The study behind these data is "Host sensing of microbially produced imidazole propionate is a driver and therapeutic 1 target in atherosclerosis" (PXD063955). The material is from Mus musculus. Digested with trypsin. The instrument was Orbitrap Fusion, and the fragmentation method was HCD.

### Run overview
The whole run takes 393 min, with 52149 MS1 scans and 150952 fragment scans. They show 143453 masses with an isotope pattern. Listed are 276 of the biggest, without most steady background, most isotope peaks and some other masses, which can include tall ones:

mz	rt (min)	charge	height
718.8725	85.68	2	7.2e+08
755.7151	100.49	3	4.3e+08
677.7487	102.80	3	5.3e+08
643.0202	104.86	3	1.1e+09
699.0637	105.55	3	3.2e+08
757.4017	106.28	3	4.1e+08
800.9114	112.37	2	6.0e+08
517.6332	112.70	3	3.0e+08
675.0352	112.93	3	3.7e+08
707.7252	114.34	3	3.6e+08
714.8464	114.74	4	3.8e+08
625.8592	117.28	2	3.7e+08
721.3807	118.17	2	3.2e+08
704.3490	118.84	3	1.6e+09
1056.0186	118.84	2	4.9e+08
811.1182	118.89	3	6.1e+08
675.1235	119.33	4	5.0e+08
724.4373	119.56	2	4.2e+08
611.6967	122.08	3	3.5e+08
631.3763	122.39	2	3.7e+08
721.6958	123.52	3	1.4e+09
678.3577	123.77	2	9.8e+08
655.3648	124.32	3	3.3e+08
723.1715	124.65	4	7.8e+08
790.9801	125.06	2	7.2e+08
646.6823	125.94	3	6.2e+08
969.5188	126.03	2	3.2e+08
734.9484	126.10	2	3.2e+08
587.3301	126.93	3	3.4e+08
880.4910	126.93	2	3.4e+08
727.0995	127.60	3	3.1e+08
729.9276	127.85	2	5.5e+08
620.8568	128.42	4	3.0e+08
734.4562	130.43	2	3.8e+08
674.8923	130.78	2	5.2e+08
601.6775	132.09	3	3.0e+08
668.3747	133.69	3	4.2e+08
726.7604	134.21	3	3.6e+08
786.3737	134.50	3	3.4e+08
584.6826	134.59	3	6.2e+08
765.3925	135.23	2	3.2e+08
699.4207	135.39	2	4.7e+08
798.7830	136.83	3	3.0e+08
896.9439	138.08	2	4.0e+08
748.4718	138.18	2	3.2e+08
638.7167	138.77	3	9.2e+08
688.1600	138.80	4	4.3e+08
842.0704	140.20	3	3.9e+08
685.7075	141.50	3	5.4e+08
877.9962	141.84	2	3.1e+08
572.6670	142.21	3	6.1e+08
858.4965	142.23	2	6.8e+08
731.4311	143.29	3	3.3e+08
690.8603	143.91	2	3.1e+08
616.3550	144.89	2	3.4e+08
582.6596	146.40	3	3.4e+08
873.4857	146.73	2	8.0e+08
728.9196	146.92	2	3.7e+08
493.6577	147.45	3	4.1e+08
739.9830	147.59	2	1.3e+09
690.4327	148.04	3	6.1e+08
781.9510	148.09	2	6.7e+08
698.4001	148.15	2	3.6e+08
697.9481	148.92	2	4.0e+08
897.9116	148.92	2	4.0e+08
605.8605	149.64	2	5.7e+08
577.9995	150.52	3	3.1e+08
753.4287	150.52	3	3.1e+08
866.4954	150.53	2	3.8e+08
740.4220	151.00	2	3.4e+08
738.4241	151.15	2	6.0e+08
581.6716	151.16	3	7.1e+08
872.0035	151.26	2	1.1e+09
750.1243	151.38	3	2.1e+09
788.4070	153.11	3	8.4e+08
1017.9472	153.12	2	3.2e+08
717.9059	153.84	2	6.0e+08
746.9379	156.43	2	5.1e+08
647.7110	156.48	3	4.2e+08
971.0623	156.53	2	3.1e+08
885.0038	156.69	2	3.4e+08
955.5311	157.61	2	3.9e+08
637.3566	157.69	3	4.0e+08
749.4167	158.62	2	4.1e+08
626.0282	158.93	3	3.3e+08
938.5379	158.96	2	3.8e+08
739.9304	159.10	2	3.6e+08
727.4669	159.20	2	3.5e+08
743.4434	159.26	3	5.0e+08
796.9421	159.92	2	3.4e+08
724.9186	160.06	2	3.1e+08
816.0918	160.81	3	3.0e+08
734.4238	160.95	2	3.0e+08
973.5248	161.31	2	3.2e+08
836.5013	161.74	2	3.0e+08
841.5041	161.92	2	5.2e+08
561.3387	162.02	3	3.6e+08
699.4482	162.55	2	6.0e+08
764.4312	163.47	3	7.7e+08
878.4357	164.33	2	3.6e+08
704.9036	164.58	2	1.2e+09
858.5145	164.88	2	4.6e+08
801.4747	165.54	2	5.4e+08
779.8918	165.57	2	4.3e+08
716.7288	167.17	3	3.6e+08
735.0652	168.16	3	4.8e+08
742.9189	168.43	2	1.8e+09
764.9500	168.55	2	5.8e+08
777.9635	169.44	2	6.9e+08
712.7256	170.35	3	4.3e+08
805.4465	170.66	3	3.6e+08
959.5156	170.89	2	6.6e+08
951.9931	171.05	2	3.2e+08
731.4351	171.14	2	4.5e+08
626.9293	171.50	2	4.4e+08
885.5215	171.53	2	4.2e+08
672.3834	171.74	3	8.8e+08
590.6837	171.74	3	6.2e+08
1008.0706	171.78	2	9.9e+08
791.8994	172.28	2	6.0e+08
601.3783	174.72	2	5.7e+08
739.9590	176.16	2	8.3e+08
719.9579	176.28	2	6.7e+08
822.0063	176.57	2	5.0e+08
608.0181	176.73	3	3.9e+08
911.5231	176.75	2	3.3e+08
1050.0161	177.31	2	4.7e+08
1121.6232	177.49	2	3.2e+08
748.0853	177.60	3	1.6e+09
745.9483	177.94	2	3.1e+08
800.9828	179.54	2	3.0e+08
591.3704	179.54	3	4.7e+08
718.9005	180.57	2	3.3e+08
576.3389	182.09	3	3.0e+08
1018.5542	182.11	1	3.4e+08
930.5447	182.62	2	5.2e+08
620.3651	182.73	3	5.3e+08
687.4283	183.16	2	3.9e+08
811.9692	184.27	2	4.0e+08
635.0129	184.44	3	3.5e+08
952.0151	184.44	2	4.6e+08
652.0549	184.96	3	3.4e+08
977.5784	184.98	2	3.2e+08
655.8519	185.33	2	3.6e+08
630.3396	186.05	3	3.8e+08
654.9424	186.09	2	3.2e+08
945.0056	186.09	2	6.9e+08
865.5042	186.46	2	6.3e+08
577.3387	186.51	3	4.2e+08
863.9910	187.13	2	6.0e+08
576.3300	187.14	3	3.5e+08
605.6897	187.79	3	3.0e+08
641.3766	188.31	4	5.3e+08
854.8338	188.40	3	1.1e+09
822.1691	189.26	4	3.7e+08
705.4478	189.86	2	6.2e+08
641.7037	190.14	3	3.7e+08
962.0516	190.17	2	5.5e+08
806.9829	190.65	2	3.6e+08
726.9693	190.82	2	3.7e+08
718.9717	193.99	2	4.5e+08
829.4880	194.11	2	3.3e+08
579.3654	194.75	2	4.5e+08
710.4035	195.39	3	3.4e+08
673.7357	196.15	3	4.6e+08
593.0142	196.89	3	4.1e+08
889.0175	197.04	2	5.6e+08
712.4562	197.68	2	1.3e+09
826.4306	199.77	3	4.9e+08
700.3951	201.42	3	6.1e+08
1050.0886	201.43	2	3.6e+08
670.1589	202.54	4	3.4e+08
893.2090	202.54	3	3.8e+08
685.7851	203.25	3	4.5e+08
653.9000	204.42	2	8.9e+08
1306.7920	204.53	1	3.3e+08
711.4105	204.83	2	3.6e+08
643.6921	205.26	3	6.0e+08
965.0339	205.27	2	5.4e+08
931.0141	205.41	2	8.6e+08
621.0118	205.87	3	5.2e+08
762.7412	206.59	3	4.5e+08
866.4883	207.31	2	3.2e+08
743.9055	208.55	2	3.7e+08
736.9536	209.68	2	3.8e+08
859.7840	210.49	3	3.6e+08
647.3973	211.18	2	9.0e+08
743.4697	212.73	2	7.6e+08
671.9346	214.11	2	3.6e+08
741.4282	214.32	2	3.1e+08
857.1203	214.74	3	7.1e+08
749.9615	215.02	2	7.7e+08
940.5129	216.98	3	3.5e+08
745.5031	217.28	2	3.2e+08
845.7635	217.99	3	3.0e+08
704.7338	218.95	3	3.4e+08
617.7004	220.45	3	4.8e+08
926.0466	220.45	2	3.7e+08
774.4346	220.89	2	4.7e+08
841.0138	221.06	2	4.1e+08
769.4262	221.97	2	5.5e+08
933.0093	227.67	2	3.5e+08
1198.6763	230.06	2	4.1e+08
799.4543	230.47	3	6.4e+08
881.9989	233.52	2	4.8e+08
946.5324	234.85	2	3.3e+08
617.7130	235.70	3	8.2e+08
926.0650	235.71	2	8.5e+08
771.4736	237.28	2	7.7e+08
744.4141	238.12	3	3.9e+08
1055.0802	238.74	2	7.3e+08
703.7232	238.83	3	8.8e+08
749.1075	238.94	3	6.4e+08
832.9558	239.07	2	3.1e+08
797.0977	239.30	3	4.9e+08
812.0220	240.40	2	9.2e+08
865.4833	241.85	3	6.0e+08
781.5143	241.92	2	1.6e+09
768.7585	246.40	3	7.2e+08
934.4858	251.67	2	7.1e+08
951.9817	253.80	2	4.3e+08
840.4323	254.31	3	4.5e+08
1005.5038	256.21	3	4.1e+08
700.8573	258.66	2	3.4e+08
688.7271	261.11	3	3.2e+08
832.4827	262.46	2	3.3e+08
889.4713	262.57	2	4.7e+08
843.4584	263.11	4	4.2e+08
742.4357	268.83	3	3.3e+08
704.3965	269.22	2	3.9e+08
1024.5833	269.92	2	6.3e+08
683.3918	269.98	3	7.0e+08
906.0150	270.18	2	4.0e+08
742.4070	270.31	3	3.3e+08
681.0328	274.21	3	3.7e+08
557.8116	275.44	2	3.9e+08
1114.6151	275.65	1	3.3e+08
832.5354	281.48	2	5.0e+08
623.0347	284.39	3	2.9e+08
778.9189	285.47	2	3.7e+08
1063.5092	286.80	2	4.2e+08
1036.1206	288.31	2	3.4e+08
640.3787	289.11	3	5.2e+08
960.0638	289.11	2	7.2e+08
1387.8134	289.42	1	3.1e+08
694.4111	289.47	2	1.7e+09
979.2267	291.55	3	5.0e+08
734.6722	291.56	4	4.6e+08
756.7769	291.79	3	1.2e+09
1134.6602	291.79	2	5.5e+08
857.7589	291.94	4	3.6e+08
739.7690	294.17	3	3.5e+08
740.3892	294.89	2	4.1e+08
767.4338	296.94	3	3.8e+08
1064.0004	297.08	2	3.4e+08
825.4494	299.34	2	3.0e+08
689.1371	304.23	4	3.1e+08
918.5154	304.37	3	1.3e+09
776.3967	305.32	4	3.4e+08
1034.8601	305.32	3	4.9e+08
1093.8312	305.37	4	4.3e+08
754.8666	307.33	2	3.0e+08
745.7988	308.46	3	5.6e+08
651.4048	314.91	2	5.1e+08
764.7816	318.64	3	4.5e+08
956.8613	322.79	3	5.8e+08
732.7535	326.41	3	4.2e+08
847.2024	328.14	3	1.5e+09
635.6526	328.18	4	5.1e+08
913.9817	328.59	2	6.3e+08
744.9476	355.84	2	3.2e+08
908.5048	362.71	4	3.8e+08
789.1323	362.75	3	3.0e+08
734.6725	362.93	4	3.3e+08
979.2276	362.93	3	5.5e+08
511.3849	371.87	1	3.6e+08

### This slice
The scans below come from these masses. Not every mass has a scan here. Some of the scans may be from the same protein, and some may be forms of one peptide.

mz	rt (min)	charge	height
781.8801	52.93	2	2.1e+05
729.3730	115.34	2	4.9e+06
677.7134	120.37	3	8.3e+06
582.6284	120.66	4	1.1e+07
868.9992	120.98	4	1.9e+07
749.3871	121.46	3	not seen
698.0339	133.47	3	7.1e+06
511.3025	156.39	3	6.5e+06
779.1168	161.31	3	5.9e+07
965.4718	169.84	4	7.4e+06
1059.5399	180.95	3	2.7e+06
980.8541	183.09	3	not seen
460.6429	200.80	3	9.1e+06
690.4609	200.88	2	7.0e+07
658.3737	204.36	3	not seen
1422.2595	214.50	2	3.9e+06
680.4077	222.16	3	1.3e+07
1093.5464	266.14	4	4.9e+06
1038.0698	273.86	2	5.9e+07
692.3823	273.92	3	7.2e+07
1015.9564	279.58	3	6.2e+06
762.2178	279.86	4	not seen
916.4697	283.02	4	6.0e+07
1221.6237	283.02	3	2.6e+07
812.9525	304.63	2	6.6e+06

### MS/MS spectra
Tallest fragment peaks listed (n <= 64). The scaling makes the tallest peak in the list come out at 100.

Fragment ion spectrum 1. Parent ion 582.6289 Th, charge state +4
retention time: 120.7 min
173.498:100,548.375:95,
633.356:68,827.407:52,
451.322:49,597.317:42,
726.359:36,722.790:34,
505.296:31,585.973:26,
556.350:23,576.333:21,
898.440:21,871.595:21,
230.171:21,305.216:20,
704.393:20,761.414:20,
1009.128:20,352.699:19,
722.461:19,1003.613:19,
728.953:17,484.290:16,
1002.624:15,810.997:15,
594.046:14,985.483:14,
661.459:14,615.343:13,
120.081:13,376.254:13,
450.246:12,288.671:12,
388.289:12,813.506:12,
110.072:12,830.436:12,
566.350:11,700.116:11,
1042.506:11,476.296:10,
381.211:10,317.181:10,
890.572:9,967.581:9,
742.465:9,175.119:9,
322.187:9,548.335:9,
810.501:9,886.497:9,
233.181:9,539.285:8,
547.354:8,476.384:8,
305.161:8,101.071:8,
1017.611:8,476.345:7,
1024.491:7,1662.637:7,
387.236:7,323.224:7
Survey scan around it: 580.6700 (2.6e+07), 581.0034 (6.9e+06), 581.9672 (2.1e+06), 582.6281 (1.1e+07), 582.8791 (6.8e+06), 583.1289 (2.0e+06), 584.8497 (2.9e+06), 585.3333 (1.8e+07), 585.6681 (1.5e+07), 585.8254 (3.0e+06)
Explained peaks: cleaved tag (305.22), y1 (451.32), b3++ (484.29), y2 (548.38), b7+++ (556.35), b8+++ (594.05), y3 (661.46), b5++ (728.95), y5 (871.60), b8++ (890.57), b3 (967.58)
Interpretation: [+304.2071]-DK[+304.2071]DGK[+304.2071]PLLPK[+304.2071], 50% / other, 50%

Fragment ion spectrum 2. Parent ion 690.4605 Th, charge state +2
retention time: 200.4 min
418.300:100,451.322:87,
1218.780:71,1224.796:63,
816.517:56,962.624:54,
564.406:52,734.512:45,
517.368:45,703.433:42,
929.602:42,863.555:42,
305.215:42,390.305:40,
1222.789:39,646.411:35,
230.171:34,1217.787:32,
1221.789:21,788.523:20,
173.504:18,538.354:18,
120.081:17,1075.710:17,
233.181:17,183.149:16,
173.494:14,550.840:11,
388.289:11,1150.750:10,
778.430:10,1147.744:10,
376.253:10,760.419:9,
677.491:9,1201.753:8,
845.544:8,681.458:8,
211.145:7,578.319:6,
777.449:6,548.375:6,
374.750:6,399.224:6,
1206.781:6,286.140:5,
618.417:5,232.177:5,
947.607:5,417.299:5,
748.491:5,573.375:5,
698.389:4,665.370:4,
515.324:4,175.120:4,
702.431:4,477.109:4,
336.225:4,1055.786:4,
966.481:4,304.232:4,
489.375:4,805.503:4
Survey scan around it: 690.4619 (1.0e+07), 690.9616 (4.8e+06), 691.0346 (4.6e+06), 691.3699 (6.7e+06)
Explained peaks: int VEG (286.14), cleaved tag (305.22), a1 (390.31), int VEGI (399.22), b1 (418.30), y1 (451.32), a2 (489.38), b2 (517.37), y2 (564.41), a3 (618.42), b3 (646.41), y3 (677.49), p-H2O++ (681.46), b4 (703.43), y4 (734.51), a5 (788.52), b5 (816.52), y5-H2O (845.54), y5 (863.56), b6 (929.60), y6 (962.62)
Interpretation: [+304.2071]-IVEGILK[+304.2071], 99%

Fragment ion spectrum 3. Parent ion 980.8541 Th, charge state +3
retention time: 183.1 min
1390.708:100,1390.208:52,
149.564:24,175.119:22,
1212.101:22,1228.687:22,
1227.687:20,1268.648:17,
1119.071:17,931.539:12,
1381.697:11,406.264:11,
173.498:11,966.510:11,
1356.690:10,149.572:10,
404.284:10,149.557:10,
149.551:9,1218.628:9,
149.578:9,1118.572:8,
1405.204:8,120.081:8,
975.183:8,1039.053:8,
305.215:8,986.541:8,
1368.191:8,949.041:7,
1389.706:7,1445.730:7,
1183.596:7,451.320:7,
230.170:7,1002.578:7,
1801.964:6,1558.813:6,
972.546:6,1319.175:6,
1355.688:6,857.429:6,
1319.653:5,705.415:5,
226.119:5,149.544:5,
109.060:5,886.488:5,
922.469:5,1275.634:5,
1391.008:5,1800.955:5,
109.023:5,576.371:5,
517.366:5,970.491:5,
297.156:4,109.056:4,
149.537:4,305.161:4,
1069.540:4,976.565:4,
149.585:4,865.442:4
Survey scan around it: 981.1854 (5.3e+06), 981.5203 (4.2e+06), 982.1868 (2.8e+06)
Explained peaks: Imm-F (120.08), y1 (175.12), y2-NH3 (305.16), cleaved tag (305.22), b1 (406.26), b3 (576.37), b4 (705.42), b13++ (857.43), b5 (865.44), b6 (922.47), y9 (931.54), p-NH3+++ (975.18), y10 (1002.58), b7 (1069.54), y21++ (1118.57), y21++ 13C (1119.07), y12 (1227.69), y12 13C (1228.69)
Interpretation: [+304.2071]-TLGEC[+57.0215]GFTSQTARPQAPATVGLAFR, 90%

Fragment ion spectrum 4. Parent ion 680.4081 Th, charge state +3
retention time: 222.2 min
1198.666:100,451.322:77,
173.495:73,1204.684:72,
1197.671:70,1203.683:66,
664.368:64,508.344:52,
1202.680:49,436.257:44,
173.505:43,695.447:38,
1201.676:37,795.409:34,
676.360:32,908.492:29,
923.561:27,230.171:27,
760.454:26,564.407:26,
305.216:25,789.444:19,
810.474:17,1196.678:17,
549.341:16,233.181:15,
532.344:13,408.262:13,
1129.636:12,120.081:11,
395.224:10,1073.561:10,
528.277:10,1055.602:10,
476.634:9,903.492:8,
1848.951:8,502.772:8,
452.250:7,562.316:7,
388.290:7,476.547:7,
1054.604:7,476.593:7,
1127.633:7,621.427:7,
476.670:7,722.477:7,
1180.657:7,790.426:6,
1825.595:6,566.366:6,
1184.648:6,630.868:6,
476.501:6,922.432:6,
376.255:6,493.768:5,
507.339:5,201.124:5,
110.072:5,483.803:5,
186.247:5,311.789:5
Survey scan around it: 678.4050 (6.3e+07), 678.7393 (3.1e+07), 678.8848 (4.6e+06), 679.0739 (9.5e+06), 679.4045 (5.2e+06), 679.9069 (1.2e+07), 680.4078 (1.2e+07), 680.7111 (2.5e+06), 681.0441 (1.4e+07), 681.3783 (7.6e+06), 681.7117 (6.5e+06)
Explained peaks: cleaved tag (305.22), y1 (451.32), y2 (508.34), b3 (562.32), y3 (621.43), b4 (676.36), y4 (722.48), b5 (789.44), b6 (903.49), b8-H2O (1073.56)
Interpretation: [+304.2071]-EAGNINTSLLTLGK[+304.2071], 99%

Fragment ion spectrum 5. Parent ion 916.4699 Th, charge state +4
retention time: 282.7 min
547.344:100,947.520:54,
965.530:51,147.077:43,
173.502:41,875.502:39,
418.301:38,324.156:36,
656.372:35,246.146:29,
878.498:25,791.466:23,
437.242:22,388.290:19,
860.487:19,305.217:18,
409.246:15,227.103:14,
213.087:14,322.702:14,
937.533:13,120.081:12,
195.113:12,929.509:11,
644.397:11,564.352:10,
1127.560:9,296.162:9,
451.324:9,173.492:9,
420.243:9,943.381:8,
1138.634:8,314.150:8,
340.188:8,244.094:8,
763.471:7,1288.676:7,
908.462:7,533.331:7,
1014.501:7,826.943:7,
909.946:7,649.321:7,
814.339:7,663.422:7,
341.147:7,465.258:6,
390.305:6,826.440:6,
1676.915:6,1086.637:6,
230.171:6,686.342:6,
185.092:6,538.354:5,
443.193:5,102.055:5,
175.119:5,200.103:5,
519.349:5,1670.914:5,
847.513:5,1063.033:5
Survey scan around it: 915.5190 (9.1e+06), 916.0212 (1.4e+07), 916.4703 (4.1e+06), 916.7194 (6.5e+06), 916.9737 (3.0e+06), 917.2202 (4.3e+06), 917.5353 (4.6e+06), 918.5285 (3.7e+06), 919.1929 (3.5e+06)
Explained peaks: Imm-E (102.06), Imm-F (120.08), y1 (147.08), int SP (185.09), int PP (195.11), int QA (200.10), int PD (213.09), int EP (227.10), int QD (244.09), y2 (246.15), cleaved tag (305.22), int PPE (324.16), int PEL (340.19), int PQD (341.15), a1 (390.31), b1 (418.30), int PPEL (437.24), int ANEQ (443.19), a2 (519.35), b2 (547.34), int MK[+304.2071] (564.35), b3 (644.40), int PPELPD (649.32), int VMK[+304.2071] (663.42), a4 (763.47), b4 (791.47), b5-H2O (860.49), int PDVMK[+304.2071] (875.50), b5 (878.50), a6 (937.53), b6-H2O (947.52), b6 (965.53), b15++ (1138.63), b9 (1288.68)
Interpretation: [+304.2071]-IEPFSSPPELPDVMK[+304.2071]PQDSGGSANEQAVQ, 90%

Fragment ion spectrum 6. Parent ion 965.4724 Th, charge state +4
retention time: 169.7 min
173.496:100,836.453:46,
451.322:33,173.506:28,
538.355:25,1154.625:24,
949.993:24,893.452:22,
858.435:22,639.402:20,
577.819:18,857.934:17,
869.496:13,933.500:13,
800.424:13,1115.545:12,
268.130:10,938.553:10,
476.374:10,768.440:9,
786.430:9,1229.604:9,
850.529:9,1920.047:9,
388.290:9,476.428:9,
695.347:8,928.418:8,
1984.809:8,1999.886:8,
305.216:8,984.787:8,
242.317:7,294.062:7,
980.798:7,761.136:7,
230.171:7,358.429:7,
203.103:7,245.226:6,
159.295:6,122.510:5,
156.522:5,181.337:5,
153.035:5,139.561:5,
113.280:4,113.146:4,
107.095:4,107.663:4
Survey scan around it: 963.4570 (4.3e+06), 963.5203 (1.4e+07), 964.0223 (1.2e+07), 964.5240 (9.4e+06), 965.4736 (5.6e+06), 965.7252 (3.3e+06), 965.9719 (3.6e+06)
Explained peaks: a2 (203.10), cleaved tag (305.22), y1 (451.32), y2 (538.36), y8++ (577.82), y3 (639.40), b9++ (695.35), y4 (768.44), b11++ (800.42), b12++ (857.93), b12++ 13C (858.44), y5 (869.50), b13++ (893.45), b14++ (949.99), b17++ (1115.55), y8 (1154.63), b19++ (1229.60)
Interpretation: TEK[+304.2071]PDQDRDPIDALSEDLDSC[+57.0215]PSTTETSK[+304.2071], 90%

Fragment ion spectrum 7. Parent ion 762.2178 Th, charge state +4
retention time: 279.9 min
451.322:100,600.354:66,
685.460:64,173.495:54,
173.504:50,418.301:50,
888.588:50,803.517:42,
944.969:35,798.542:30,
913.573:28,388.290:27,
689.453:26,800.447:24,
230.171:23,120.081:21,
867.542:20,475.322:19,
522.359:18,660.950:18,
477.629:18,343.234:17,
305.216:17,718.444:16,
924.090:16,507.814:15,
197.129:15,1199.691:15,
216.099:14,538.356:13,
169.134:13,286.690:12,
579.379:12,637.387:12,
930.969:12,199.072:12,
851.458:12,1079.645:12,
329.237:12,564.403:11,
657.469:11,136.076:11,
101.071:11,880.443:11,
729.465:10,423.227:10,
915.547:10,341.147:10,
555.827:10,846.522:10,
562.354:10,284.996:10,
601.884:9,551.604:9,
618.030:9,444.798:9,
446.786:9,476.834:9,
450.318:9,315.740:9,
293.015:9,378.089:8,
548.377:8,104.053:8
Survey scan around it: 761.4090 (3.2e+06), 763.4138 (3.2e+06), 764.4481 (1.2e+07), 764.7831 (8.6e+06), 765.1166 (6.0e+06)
Explained peaks: Imm-Q (101.07), cleaved tag (305.22), b1 (418.30), y5++ (444.80), y1 (451.32), b2 (475.32), y2-NH3 (562.35), y2 (579.38), a4 (657.47), y6++ (660.95), b4 (685.46), int GEVK[+304.2071] (718.44), b5 (798.54), y9++ (803.52), y10++ (867.54), y5 (888.59), b6 (913.57), y11++ (924.09), b15++ (1079.65), b9 (1199.69)
Interpretation: [+304.2071]-IGPILDTNALQGEVK[+304.2071]PVLQK[+304.2071], 99%

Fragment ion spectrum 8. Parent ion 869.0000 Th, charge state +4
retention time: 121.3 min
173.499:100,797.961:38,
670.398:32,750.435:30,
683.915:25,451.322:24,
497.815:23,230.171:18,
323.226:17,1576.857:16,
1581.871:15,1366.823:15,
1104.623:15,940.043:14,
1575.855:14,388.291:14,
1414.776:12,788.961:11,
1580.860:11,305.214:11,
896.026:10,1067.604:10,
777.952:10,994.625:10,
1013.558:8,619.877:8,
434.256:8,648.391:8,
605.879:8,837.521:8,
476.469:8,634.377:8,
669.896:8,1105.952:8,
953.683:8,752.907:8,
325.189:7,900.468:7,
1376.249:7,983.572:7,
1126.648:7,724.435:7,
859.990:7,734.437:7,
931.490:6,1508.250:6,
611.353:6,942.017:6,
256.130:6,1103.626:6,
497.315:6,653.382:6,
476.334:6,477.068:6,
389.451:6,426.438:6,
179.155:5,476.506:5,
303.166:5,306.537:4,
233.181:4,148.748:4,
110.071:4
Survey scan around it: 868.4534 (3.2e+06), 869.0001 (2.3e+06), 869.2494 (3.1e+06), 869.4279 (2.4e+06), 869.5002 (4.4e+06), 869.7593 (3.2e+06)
Explained peaks: int PAS (256.13), cleaved tag (305.21), int PVQ (325.19), b1 (434.26), y1 (451.32), b3++ (497.82), b5++ (619.88), y3 (653.38), b6++ (670.40), y7++ (683.92), y8++ (734.44), y4 (750.44), y9++ (777.95), b9-H2O++ (788.96), b9++ (797.96), b11++ (896.03), y12++ (940.04), y13++ (983.57), b3 (994.63), y15++ (1067.60), y7 (1366.82)
Interpretation: [+304.2071]-EQK[+304.2071]PFTPASPVQSTPSK[+304.2071]PSDK[+304.2071], 99%

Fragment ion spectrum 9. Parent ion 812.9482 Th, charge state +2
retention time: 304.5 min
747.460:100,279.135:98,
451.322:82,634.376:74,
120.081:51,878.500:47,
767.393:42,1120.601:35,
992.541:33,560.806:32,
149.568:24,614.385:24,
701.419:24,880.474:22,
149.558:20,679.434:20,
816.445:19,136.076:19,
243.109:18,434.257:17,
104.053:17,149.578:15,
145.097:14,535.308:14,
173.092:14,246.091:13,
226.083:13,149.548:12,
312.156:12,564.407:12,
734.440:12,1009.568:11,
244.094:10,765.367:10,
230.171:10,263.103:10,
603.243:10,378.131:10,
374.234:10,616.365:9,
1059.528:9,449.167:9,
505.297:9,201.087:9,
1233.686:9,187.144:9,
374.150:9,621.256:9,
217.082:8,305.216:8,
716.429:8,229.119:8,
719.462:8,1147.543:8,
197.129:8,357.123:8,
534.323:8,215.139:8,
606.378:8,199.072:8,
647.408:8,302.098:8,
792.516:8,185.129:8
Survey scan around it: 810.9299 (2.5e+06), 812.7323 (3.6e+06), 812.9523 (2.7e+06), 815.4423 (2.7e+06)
Explained peaks: Imm-M (104.05), Imm-Y (136.08), y2 (279.14), cleaved tag (305.22), int MNQ (374.15), b1 (434.26), b2 (535.31), a3 (606.38), b3-H2O (616.37), b3 (634.38), a4 (719.46), b4 (747.46), b5 (878.50), b6 (992.54), b7 (1120.60), b8 (1233.69)
Interpretation: [+304.2071]-ETVIMNQILPY, 99%

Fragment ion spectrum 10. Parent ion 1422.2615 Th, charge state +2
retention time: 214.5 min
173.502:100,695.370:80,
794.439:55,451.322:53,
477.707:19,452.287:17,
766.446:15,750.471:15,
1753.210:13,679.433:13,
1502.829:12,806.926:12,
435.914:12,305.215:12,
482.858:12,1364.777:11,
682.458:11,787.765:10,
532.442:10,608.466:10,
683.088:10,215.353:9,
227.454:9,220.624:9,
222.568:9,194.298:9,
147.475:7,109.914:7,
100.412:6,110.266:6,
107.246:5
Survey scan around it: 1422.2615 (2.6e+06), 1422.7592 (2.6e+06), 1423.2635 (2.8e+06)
Explained peaks: cleaved tag (305.22), y1 (451.32), b1 (452.29), y3 (679.43), b3 (695.37), y4 (750.47), a4 (766.45), b4 (794.44), y12 (1364.78)
Interpretation: [+304.2071]-FQDVPSAGGESVAGGGTVATALDK[+304.2071] via the M+1 peak, 90%

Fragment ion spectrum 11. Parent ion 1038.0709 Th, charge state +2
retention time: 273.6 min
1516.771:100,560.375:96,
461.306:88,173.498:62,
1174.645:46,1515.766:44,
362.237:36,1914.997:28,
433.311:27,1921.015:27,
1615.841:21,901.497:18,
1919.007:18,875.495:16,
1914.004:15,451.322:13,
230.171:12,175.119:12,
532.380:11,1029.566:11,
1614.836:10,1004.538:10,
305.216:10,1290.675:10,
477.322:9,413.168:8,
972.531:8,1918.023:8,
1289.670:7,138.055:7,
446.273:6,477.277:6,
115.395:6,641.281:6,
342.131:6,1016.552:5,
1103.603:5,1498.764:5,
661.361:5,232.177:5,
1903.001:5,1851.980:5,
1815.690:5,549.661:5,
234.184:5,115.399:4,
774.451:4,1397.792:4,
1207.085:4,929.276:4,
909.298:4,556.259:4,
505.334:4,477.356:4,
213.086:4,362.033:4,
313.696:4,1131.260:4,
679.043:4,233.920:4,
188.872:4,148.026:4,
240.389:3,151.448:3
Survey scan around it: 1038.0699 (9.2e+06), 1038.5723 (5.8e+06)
Explained peaks: y1 (175.12), cleaved tag (305.22), int PED (342.13), b1 (362.24), int PEDA (413.17), a2 (433.31), y4 (446.27), b2 (461.31), a3 (532.38), b3 (560.38), int PEDAVE (641.28), y7 (661.36), y8 (774.45), y9 (875.50), b6 (901.50), b7 (972.53), y10 (1004.54), p-NH3++ (1029.57), y11 (1103.60), y12 (1174.65), y13 (1289.67), y13 13C (1290.68), y15 (1515.77), y16 (1614.84)
Interpretation: [+304.2071]-GVVPEDAVETLAGSLGTR, 99%

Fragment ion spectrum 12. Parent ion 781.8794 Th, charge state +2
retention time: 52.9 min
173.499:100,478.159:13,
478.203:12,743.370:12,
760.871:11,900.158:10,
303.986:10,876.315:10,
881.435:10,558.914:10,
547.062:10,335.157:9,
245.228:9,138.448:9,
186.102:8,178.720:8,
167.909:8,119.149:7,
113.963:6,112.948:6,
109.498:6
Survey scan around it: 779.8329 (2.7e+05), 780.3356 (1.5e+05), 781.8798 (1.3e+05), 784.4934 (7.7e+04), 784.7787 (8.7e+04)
Explained peaks: -
Interpretation: unassigned

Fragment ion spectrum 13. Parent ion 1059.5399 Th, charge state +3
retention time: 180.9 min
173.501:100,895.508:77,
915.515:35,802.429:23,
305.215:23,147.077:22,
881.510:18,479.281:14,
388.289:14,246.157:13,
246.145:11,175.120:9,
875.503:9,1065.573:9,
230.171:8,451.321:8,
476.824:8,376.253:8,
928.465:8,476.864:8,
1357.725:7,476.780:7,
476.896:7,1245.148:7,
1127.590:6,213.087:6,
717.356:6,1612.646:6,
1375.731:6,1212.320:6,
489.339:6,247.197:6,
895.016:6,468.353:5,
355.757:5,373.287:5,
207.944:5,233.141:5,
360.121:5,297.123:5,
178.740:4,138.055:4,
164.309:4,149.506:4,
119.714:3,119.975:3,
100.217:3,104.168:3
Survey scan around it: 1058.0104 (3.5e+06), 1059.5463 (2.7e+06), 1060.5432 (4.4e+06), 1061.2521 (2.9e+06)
Against scan 5, the neutral mass is about 486.25 Da lighter. Recurring here: scan 5's y1 and y2. Shifted by that mass, divided by the ion's charge: scan 5's b6 to 479.28 (b2 here), b9 to 802.43 (b5 here), b15++ to 895.51 (b11++ here).
Explained peaks: y1 (147.08), y2 (246.15), cleaved tag (305.22), b2 (479.28), b5 (802.43), int PDVMK[+304.2071] (875.50), b11++ (895.51), b6 (915.52), b14++ (1065.57), b8 (1127.59), b19++ (1245.15)
Interpretation: [+304.2071]-SSPPELPDVMK[+304.2071]PQDSGGSANEQAVQ, 90%

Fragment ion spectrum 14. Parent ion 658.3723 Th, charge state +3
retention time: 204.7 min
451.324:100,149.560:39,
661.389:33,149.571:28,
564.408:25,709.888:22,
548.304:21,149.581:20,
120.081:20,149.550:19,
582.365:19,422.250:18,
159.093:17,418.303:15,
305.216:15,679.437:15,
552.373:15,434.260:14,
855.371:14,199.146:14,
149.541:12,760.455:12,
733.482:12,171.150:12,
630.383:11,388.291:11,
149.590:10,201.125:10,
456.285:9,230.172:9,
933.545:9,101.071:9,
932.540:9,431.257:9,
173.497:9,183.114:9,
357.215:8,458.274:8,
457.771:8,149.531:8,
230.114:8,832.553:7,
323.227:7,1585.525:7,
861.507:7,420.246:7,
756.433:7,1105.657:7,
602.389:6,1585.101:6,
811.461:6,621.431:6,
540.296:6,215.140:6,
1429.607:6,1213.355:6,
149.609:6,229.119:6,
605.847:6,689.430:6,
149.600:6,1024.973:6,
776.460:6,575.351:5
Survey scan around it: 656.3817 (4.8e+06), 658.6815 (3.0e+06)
Explained peaks: Imm-Q (101.07), cleaved tag (305.22), b1 (420.25), y1 (451.32), b2 (548.30), y2 (582.37), b3 (661.39), b4 (760.46), b5 (861.51), b6 (932.54), b6 13C (933.55)
Interpretation: [+304.2071]-DQLVTAVETQMK[+304.2071] via the M+2 peak, 75% / [+304.2071]-DQLVTAVETQ[+0.9840]MK[+304.2071] via the M+1 peak, 15%

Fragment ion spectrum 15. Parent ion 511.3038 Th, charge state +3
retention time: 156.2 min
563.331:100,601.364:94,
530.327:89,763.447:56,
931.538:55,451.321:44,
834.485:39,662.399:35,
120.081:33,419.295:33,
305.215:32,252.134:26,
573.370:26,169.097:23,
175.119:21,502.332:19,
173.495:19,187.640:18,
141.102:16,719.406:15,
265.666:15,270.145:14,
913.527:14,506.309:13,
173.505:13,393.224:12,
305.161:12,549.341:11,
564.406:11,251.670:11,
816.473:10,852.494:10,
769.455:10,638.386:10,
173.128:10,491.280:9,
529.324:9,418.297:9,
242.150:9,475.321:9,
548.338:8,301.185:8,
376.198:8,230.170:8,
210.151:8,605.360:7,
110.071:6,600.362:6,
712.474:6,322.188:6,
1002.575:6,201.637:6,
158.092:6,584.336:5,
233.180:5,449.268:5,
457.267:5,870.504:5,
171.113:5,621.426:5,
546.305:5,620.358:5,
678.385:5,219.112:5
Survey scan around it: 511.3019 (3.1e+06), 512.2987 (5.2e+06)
Relative to scan 3, the neutral mass is about 1408.65 Da lighter. Shared peaks include that scan's y1, y9 and y10.
Explained peaks: Imm-F (120.08), int AP-CO (141.10), y1-NH3 (158.09), int AP (169.10), int GL (171.11), y1 (175.12), int AF (219.11), int GLA (242.15), int PAT-H2O (252.13), int PAT (270.15), y2-NH3 (305.16), cleaved tag (305.22), y2 (322.19), y3-NH3 (376.20), y3 (393.22), y9-H2O++ (457.27), a2 (502.33), y4 (506.31), b2 (530.33), y5-NH3 (546.31), y5 (563.33), a3 (573.37), b3-NH3 (584.34), b3 (601.36), y6 (662.40), y7 (763.45), b5 (769.46), y8-H2O (816.47), y8 (834.49), b6-H2O (852.49), b6 (870.50), y9-H2O (913.53), y9 (931.54), y10 (1002.58)
Interpretation: [+304.2071]-PQAPATVGLAFR, 99%

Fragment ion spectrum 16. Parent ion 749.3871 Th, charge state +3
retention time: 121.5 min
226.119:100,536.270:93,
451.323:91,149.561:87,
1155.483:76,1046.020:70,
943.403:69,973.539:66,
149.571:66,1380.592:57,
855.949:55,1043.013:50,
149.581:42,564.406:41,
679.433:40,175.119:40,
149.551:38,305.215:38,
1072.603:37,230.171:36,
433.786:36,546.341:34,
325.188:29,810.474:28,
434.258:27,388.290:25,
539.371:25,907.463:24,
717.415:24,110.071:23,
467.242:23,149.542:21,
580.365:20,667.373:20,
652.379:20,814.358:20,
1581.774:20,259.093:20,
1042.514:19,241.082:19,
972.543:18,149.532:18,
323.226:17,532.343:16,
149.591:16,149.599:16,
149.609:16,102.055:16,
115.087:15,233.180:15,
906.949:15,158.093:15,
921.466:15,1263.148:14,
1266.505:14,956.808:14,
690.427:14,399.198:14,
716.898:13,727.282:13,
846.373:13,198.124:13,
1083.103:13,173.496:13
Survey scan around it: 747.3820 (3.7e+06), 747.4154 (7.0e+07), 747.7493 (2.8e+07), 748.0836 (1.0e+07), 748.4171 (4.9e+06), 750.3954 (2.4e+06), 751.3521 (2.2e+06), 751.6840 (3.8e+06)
Explained peaks: Imm-E (102.06), y1-NH3 (158.09), y1 (175.12), cleaved tag (305.22), b2++ (433.79), b1 (434.26), y4 (536.27), b4++ (546.34), b6++ (652.38), b7++ (716.90), y6 (814.36), b9++ (855.95), y12++ (906.95), b10++ (921.47), y7 (943.40), y9 (1155.48), y10-NH3 (1266.51), y11 (1380.59)
Interpretation: [+304.2071]-EK[+304.2071]PQPDEYDMMVR, 99%

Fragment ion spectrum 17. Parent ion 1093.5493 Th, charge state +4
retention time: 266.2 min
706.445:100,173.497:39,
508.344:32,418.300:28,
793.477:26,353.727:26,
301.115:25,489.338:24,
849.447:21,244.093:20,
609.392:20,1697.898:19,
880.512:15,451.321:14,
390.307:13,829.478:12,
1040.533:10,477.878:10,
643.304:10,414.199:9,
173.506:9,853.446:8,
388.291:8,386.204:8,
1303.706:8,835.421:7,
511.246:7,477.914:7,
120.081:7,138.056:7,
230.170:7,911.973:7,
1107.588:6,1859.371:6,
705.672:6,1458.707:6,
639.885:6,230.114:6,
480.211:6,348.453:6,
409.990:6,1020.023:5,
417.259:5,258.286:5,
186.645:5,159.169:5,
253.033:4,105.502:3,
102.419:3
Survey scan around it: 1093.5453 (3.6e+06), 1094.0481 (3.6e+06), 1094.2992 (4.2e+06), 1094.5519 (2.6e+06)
Explained peaks: Imm-F (120.08), int TQ (230.11), b2 (244.09), b3 (301.12), y4++ (353.73), a4 (386.20), b4 (414.20), y1 (451.32), y2 (508.34), y3 (609.39), b6 (643.30), y4 (706.45), y5 (793.48), int PDSPK[+304.2071] (829.48), b8 (853.45), y6 (880.51), y7 (1040.53)
Interpretation: NEGITQPLPDSPK[+304.2071]PMGTDQAIDALSSDFTC[+57.0215]SSPTGK[+304.2071], 90%

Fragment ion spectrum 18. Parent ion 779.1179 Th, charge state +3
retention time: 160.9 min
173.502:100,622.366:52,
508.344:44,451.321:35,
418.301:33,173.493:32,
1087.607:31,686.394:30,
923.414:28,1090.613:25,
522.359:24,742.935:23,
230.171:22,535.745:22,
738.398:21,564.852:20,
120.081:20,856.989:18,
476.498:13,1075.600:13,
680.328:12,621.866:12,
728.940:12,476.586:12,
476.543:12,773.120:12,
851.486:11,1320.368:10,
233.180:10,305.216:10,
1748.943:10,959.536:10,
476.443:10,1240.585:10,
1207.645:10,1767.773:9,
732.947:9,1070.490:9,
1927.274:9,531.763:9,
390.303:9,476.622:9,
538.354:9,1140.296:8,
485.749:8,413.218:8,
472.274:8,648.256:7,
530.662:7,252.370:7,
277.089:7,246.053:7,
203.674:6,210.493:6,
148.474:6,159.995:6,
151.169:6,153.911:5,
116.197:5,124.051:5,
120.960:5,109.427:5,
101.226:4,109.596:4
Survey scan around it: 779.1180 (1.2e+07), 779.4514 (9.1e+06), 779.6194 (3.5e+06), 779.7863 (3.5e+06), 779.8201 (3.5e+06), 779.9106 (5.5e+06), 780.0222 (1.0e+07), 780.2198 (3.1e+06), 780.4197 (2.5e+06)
Explained peaks: cleaved tag (305.22), a1 (390.30), b1 (418.30), y1 (451.32), y2 (508.34), b4++ (564.85), b5++ (622.37), b6++ (686.39), y4 (738.40), b7++ (742.94), p-H2O+++ (773.12), y5 (851.49), b9++ (856.99), y11++ (959.54), y7-NH3 (1075.60), y8 (1207.65)
Interpretation: [+304.2071]-LYK[+304.2071]DDQLLDDGK[+304.2071], 99%

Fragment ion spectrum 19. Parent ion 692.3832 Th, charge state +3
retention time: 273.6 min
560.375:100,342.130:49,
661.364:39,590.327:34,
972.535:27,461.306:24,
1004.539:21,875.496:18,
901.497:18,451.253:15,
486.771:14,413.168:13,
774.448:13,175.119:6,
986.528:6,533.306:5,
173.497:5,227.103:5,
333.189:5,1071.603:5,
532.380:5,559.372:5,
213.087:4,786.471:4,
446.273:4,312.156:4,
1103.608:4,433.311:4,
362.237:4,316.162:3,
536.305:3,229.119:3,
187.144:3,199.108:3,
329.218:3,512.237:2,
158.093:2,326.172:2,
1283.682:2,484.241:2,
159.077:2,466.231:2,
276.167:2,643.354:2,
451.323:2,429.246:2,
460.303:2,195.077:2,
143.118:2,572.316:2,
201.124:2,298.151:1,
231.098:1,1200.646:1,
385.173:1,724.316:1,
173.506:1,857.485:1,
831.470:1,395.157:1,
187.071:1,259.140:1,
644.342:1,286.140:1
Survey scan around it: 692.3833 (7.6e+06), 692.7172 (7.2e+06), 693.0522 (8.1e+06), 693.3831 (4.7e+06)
Same neutral mass as scan 11, in a different charge state and at about the same time. The peaks in common include scan 11's b7, y1, y4, y7, y8, y9, y10 and y11.
Explained peaks: y1-NH3 (158.09), int GT (159.08), y1 (175.12), int DA (187.07), int PE-CO (199.11), int SL (201.12), int ET-H2O (213.09), int PE (227.10), int VE (229.12), int ET (231.10), y2-NH3 (259.14), y2 (276.17), int DAV (286.14), y3-NH3 (316.16), int VPE (326.17), y3 (333.19), int PED (342.13), b1 (362.24), int PEDA (413.17), y4-NH3 (429.25), a2 (433.31), y4 (446.27), b2 (461.31), int PEDAV (512.24), a3 (532.38), y5 (533.31), b3 (560.38), y6-H2O (572.32), y6 (590.33), y7-H2O (643.35), y7-NH3 (644.34), y7 (661.36), y8 (774.45), b5 (786.47), y9-H2O (857.49), y9 (875.50), b6 (901.50), b7 (972.54), y10-H2O (986.53), y10 (1004.54), b8 (1071.60), y11 (1103.61), b9 (1200.65), b10-H2O (1283.68)
Interpretation: [+304.2071]-GVVPEDAVETLAGSLGTR, 99%

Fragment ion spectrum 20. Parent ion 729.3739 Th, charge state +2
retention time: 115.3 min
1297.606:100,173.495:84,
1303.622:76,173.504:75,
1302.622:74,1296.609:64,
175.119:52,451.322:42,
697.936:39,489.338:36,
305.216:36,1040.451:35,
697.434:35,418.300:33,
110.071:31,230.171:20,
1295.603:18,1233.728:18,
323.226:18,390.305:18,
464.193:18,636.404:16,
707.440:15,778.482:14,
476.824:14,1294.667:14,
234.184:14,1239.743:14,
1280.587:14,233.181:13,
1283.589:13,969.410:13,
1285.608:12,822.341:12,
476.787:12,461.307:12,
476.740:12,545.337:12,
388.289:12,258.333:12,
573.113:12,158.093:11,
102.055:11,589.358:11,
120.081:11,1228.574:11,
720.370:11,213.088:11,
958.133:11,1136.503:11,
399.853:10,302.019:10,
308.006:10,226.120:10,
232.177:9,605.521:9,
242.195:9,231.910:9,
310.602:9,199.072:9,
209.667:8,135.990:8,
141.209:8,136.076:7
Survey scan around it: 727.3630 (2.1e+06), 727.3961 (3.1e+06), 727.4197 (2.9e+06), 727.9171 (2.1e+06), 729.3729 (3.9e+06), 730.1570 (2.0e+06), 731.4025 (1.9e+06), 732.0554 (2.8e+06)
Explained peaks: Imm-E (102.06), Imm-F (120.08), y1-NH3 (158.09), y1 (175.12), cleaved tag (305.22), a1 (390.31), b1 (418.30), y3 (464.19), b2 (489.34), b3 (636.40), b4 (707.44), p-H2O++ (720.37), b5 (778.48), y7 (822.34), y8 (969.41), y9 (1040.45)
Interpretation: [+304.2071]-LAFAASEC[+57.0215]ER, 99%

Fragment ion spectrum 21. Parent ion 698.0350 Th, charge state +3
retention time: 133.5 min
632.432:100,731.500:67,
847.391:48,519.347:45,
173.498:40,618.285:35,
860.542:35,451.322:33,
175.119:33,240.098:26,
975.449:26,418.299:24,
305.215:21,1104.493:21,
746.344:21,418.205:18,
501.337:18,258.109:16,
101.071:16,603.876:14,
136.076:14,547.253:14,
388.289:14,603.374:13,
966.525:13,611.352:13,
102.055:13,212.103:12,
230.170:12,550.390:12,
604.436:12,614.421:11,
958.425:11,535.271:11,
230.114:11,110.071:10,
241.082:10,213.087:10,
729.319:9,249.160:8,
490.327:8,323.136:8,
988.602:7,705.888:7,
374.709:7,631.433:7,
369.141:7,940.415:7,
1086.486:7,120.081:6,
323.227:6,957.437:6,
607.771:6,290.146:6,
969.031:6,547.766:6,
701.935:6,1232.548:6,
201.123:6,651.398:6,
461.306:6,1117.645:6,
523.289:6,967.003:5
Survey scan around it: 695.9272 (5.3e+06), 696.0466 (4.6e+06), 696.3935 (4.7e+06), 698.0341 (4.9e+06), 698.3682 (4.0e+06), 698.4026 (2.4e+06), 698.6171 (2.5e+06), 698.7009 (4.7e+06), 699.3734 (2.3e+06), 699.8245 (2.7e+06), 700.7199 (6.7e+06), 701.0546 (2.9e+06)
Explained peaks: Imm-Q (101.07), Imm-E (102.06), y1 (175.12), int QT-H2O (212.10), int QT (230.11), int EQ-H2O (240.10), int EQ (258.11), y2 (290.15), cleaved tag (305.22), y3 (418.21), b1 (418.30), b2-H2O (501.34), b2 (519.35), y4 (547.25), a3 (604.44), y10-H2O++ (607.77), b3-H2O (614.42), y5 (618.29), b3 (632.43), y6-NH3 (729.32), b4 (731.50), y6 (746.34), y7 (847.39), b5 (860.54), y8-H2O (957.44), y8-NH3 (958.43), y8 (975.45), b6 (988.60), y9-H2O (1086.49), y9 (1104.49), b7 (1117.65), y10 (1232.55)
Interpretation: [+304.2071]-LTLVEQEQTQAEQDR, 99%

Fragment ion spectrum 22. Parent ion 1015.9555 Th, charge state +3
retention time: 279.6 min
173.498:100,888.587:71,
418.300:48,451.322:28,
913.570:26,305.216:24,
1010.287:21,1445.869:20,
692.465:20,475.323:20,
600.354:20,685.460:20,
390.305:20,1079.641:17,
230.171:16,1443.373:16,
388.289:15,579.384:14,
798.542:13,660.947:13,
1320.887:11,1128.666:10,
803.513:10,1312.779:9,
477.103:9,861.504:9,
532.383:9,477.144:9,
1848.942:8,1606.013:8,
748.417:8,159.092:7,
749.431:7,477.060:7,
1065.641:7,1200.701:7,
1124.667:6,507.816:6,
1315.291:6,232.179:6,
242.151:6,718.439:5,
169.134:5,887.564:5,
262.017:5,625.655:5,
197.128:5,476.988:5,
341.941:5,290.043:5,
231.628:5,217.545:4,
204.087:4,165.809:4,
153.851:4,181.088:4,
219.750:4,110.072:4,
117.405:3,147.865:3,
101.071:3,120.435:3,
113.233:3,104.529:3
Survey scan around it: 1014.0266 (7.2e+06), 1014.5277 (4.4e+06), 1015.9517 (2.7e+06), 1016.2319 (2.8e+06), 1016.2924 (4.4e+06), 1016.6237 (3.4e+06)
The same neutral mass as scan 7, in a different charge state and at about the same time. The peaks in common include scan 7's b5, b6, b15++, y1, y2, y5, y6++ and y9++.
Explained peaks: Imm-Q (101.07), int PV-CO (169.13), int PV (197.13), int LQ (242.15), cleaved tag (305.22), a1 (390.31), b1 (418.30), y1 (451.32), b2 (475.32), int VK[+304.2071] (532.38), y2 (579.38), y6++ (660.95), b4 (685.46), y3 (692.47), int GEVK[+304.2071] (718.44), b5 (798.54), y9++ (803.51), y5 (888.59), b6 (913.57), p-NH3+++ (1010.29), b15++ (1079.64), y15++ (1124.67), b8 (1128.67), b10 (1312.78), y6 (1320.89), y9 (1606.01)
Interpretation: [+304.2071]-IGPILDTNALQGEVK[+304.2071]PVLQK[+304.2071], 99%

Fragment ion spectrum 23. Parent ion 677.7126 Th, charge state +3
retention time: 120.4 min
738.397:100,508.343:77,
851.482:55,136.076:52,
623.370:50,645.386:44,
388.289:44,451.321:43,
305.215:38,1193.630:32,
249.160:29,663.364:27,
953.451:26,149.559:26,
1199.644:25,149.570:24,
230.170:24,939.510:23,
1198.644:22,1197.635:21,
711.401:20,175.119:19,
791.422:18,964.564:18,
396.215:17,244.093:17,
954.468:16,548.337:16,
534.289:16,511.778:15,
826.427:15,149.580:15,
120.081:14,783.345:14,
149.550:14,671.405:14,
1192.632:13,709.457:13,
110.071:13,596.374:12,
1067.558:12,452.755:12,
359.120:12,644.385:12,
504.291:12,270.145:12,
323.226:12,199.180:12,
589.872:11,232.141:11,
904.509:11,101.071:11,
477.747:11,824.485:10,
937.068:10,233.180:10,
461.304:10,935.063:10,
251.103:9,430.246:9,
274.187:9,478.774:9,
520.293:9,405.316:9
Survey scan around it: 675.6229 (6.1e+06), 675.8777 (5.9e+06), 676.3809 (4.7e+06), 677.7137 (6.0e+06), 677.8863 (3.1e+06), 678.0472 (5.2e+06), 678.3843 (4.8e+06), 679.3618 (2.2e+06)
Relative to scan 18, this peptide measures about 304.22 Da lighter. The peaks in common include scan 18's y1, y2, y4 and y5. Moved by the same mass, divided by the ion's charge: that scan's b6++ to 534.29.
Explained peaks: Imm-Q (101.07), Imm-Y (136.08), a2 (249.16), cleaved tag (305.22), int DDQ (359.12), y1 (451.32), y2 (508.34), b6++ (534.29), y3 (623.37), int K[+304.2071]DD (663.36), b3 (709.46), int YK[+304.2071]D (711.40), y4 (738.40), int K[+304.2071]DDQ (791.42), b4 (824.49), int YK[+304.2071]DD (826.43), y5 (851.48), b5 (939.51), y6 (964.56)
Interpretation: LYK[+304.2071]DDQLLDDGK[+304.2071], 99%

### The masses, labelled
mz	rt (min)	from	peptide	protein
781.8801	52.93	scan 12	unknown	-
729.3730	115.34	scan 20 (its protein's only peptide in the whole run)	[+304.2071]-LAFAASEC[+57.0215]ER	Vars2 (rests on one peptide)
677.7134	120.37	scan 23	LYK[+304.2071]DDQLLDDGK[+304.2071]	Elob
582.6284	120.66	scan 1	[+304.2071]-DK[+304.2071]DGK[+304.2071]PLLPK[+304.2071] (uncertain)	Cast, if the peptide is right
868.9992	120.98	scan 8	[+304.2071]-EQK[+304.2071]PFTPASPVQSTPSK[+304.2071]PSDK[+304.2071]	Cast
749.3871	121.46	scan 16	[+304.2071]-EK[+304.2071]PQPDEYDMMVR	Nop14
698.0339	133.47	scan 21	[+304.2071]-LTLVEQEQTQAEQDR	Kif20b
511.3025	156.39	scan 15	[+304.2071]-PQAPATVGLAFR	Elob
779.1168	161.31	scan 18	[+304.2071]-LYK[+304.2071]DDQLLDDGK[+304.2071]	Elob
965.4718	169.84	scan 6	TEK[+304.2071]PDQDRDPIDALSEDLDSC[+57.0215]PSTTETSK[+304.2071]	Cast
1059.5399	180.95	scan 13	[+304.2071]-SSPPELPDVMK[+304.2071]PQDSGGSANEQAVQ	Elob
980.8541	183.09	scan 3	[+304.2071]-TLGEC[+57.0215]GFTSQTARPQAPATVGLAFR	Elob
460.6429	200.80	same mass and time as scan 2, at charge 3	[+304.2071]-IVEGILK[+304.2071]	Elob
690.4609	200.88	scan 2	[+304.2071]-IVEGILK[+304.2071]	Elob
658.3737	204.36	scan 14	[+304.2071]-DQLVTAVETQMK[+304.2071] via the M+2 peak (uncertain)	Kif20b
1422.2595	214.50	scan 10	[+304.2071]-FQDVPSAGGESVAGGGTVATALDK[+304.2071] via the M+1 peak	Cast
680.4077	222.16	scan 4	[+304.2071]-EAGNINTSLLTLGK[+304.2071]	Kif20b
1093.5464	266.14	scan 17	NEGITQPLPDSPK[+304.2071]PMGTDQAIDALSSDFTC[+57.0215]SSPTGK[+304.2071]	Cast
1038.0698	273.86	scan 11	[+304.2071]-GVVPEDAVETLAGSLGTR	Cast
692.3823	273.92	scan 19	[+304.2071]-GVVPEDAVETLAGSLGTR	Cast
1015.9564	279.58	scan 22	[+304.2071]-IGPILDTNALQGEVK[+304.2071]PVLQK[+304.2071]	Ppp2r1b
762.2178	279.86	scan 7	[+304.2071]-IGPILDTNALQGEVK[+304.2071]PVLQK[+304.2071]	Ppp2r1b
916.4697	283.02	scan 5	[+304.2071]-IEPFSSPPELPDVMK[+304.2071]PQDSGGSANEQAVQ	Elob
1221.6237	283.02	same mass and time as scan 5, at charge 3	[+304.2071]-IEPFSSPPELPDVMK[+304.2071]PQDSGGSANEQAVQ	Elob
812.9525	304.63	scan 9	[+304.2071]-ETVIMNQILPY	Ppp2r1b

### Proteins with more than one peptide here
- Scans 2, 3, 5, 13, 15, 18 and 23: 6 peptides of Elongin-B (Elob, P62869). These scans cover residues 30-36, 44-80 and 90-118 of its 118 residues.
- Scans 4, 14 and 21: 3 peptides of Kinesin-like protein KIF20B (Kif20b, Q80WE4). These scans cover residues 398-411, 1332-1346 and 1477-1488 of its 1774 residues.
- Scans 6, 8, 10, 11, 17 and 19: 5 peptides of Calpastatin (Cast, P51125). These scans cover residues 181-204, 211-231, 293-328, 505-522 and 716-744 of its 788 residues. Scan 1 may belong here too.
- Scans 7, 9 and 22: 2 peptides of Serine/threonine-protein phosphatase 2A 65 kDa regulatory subunit A beta isoform (Ppp2r1b, Q7TNP2). These scans cover residues 331-341 and 559-578 of its 601 residues.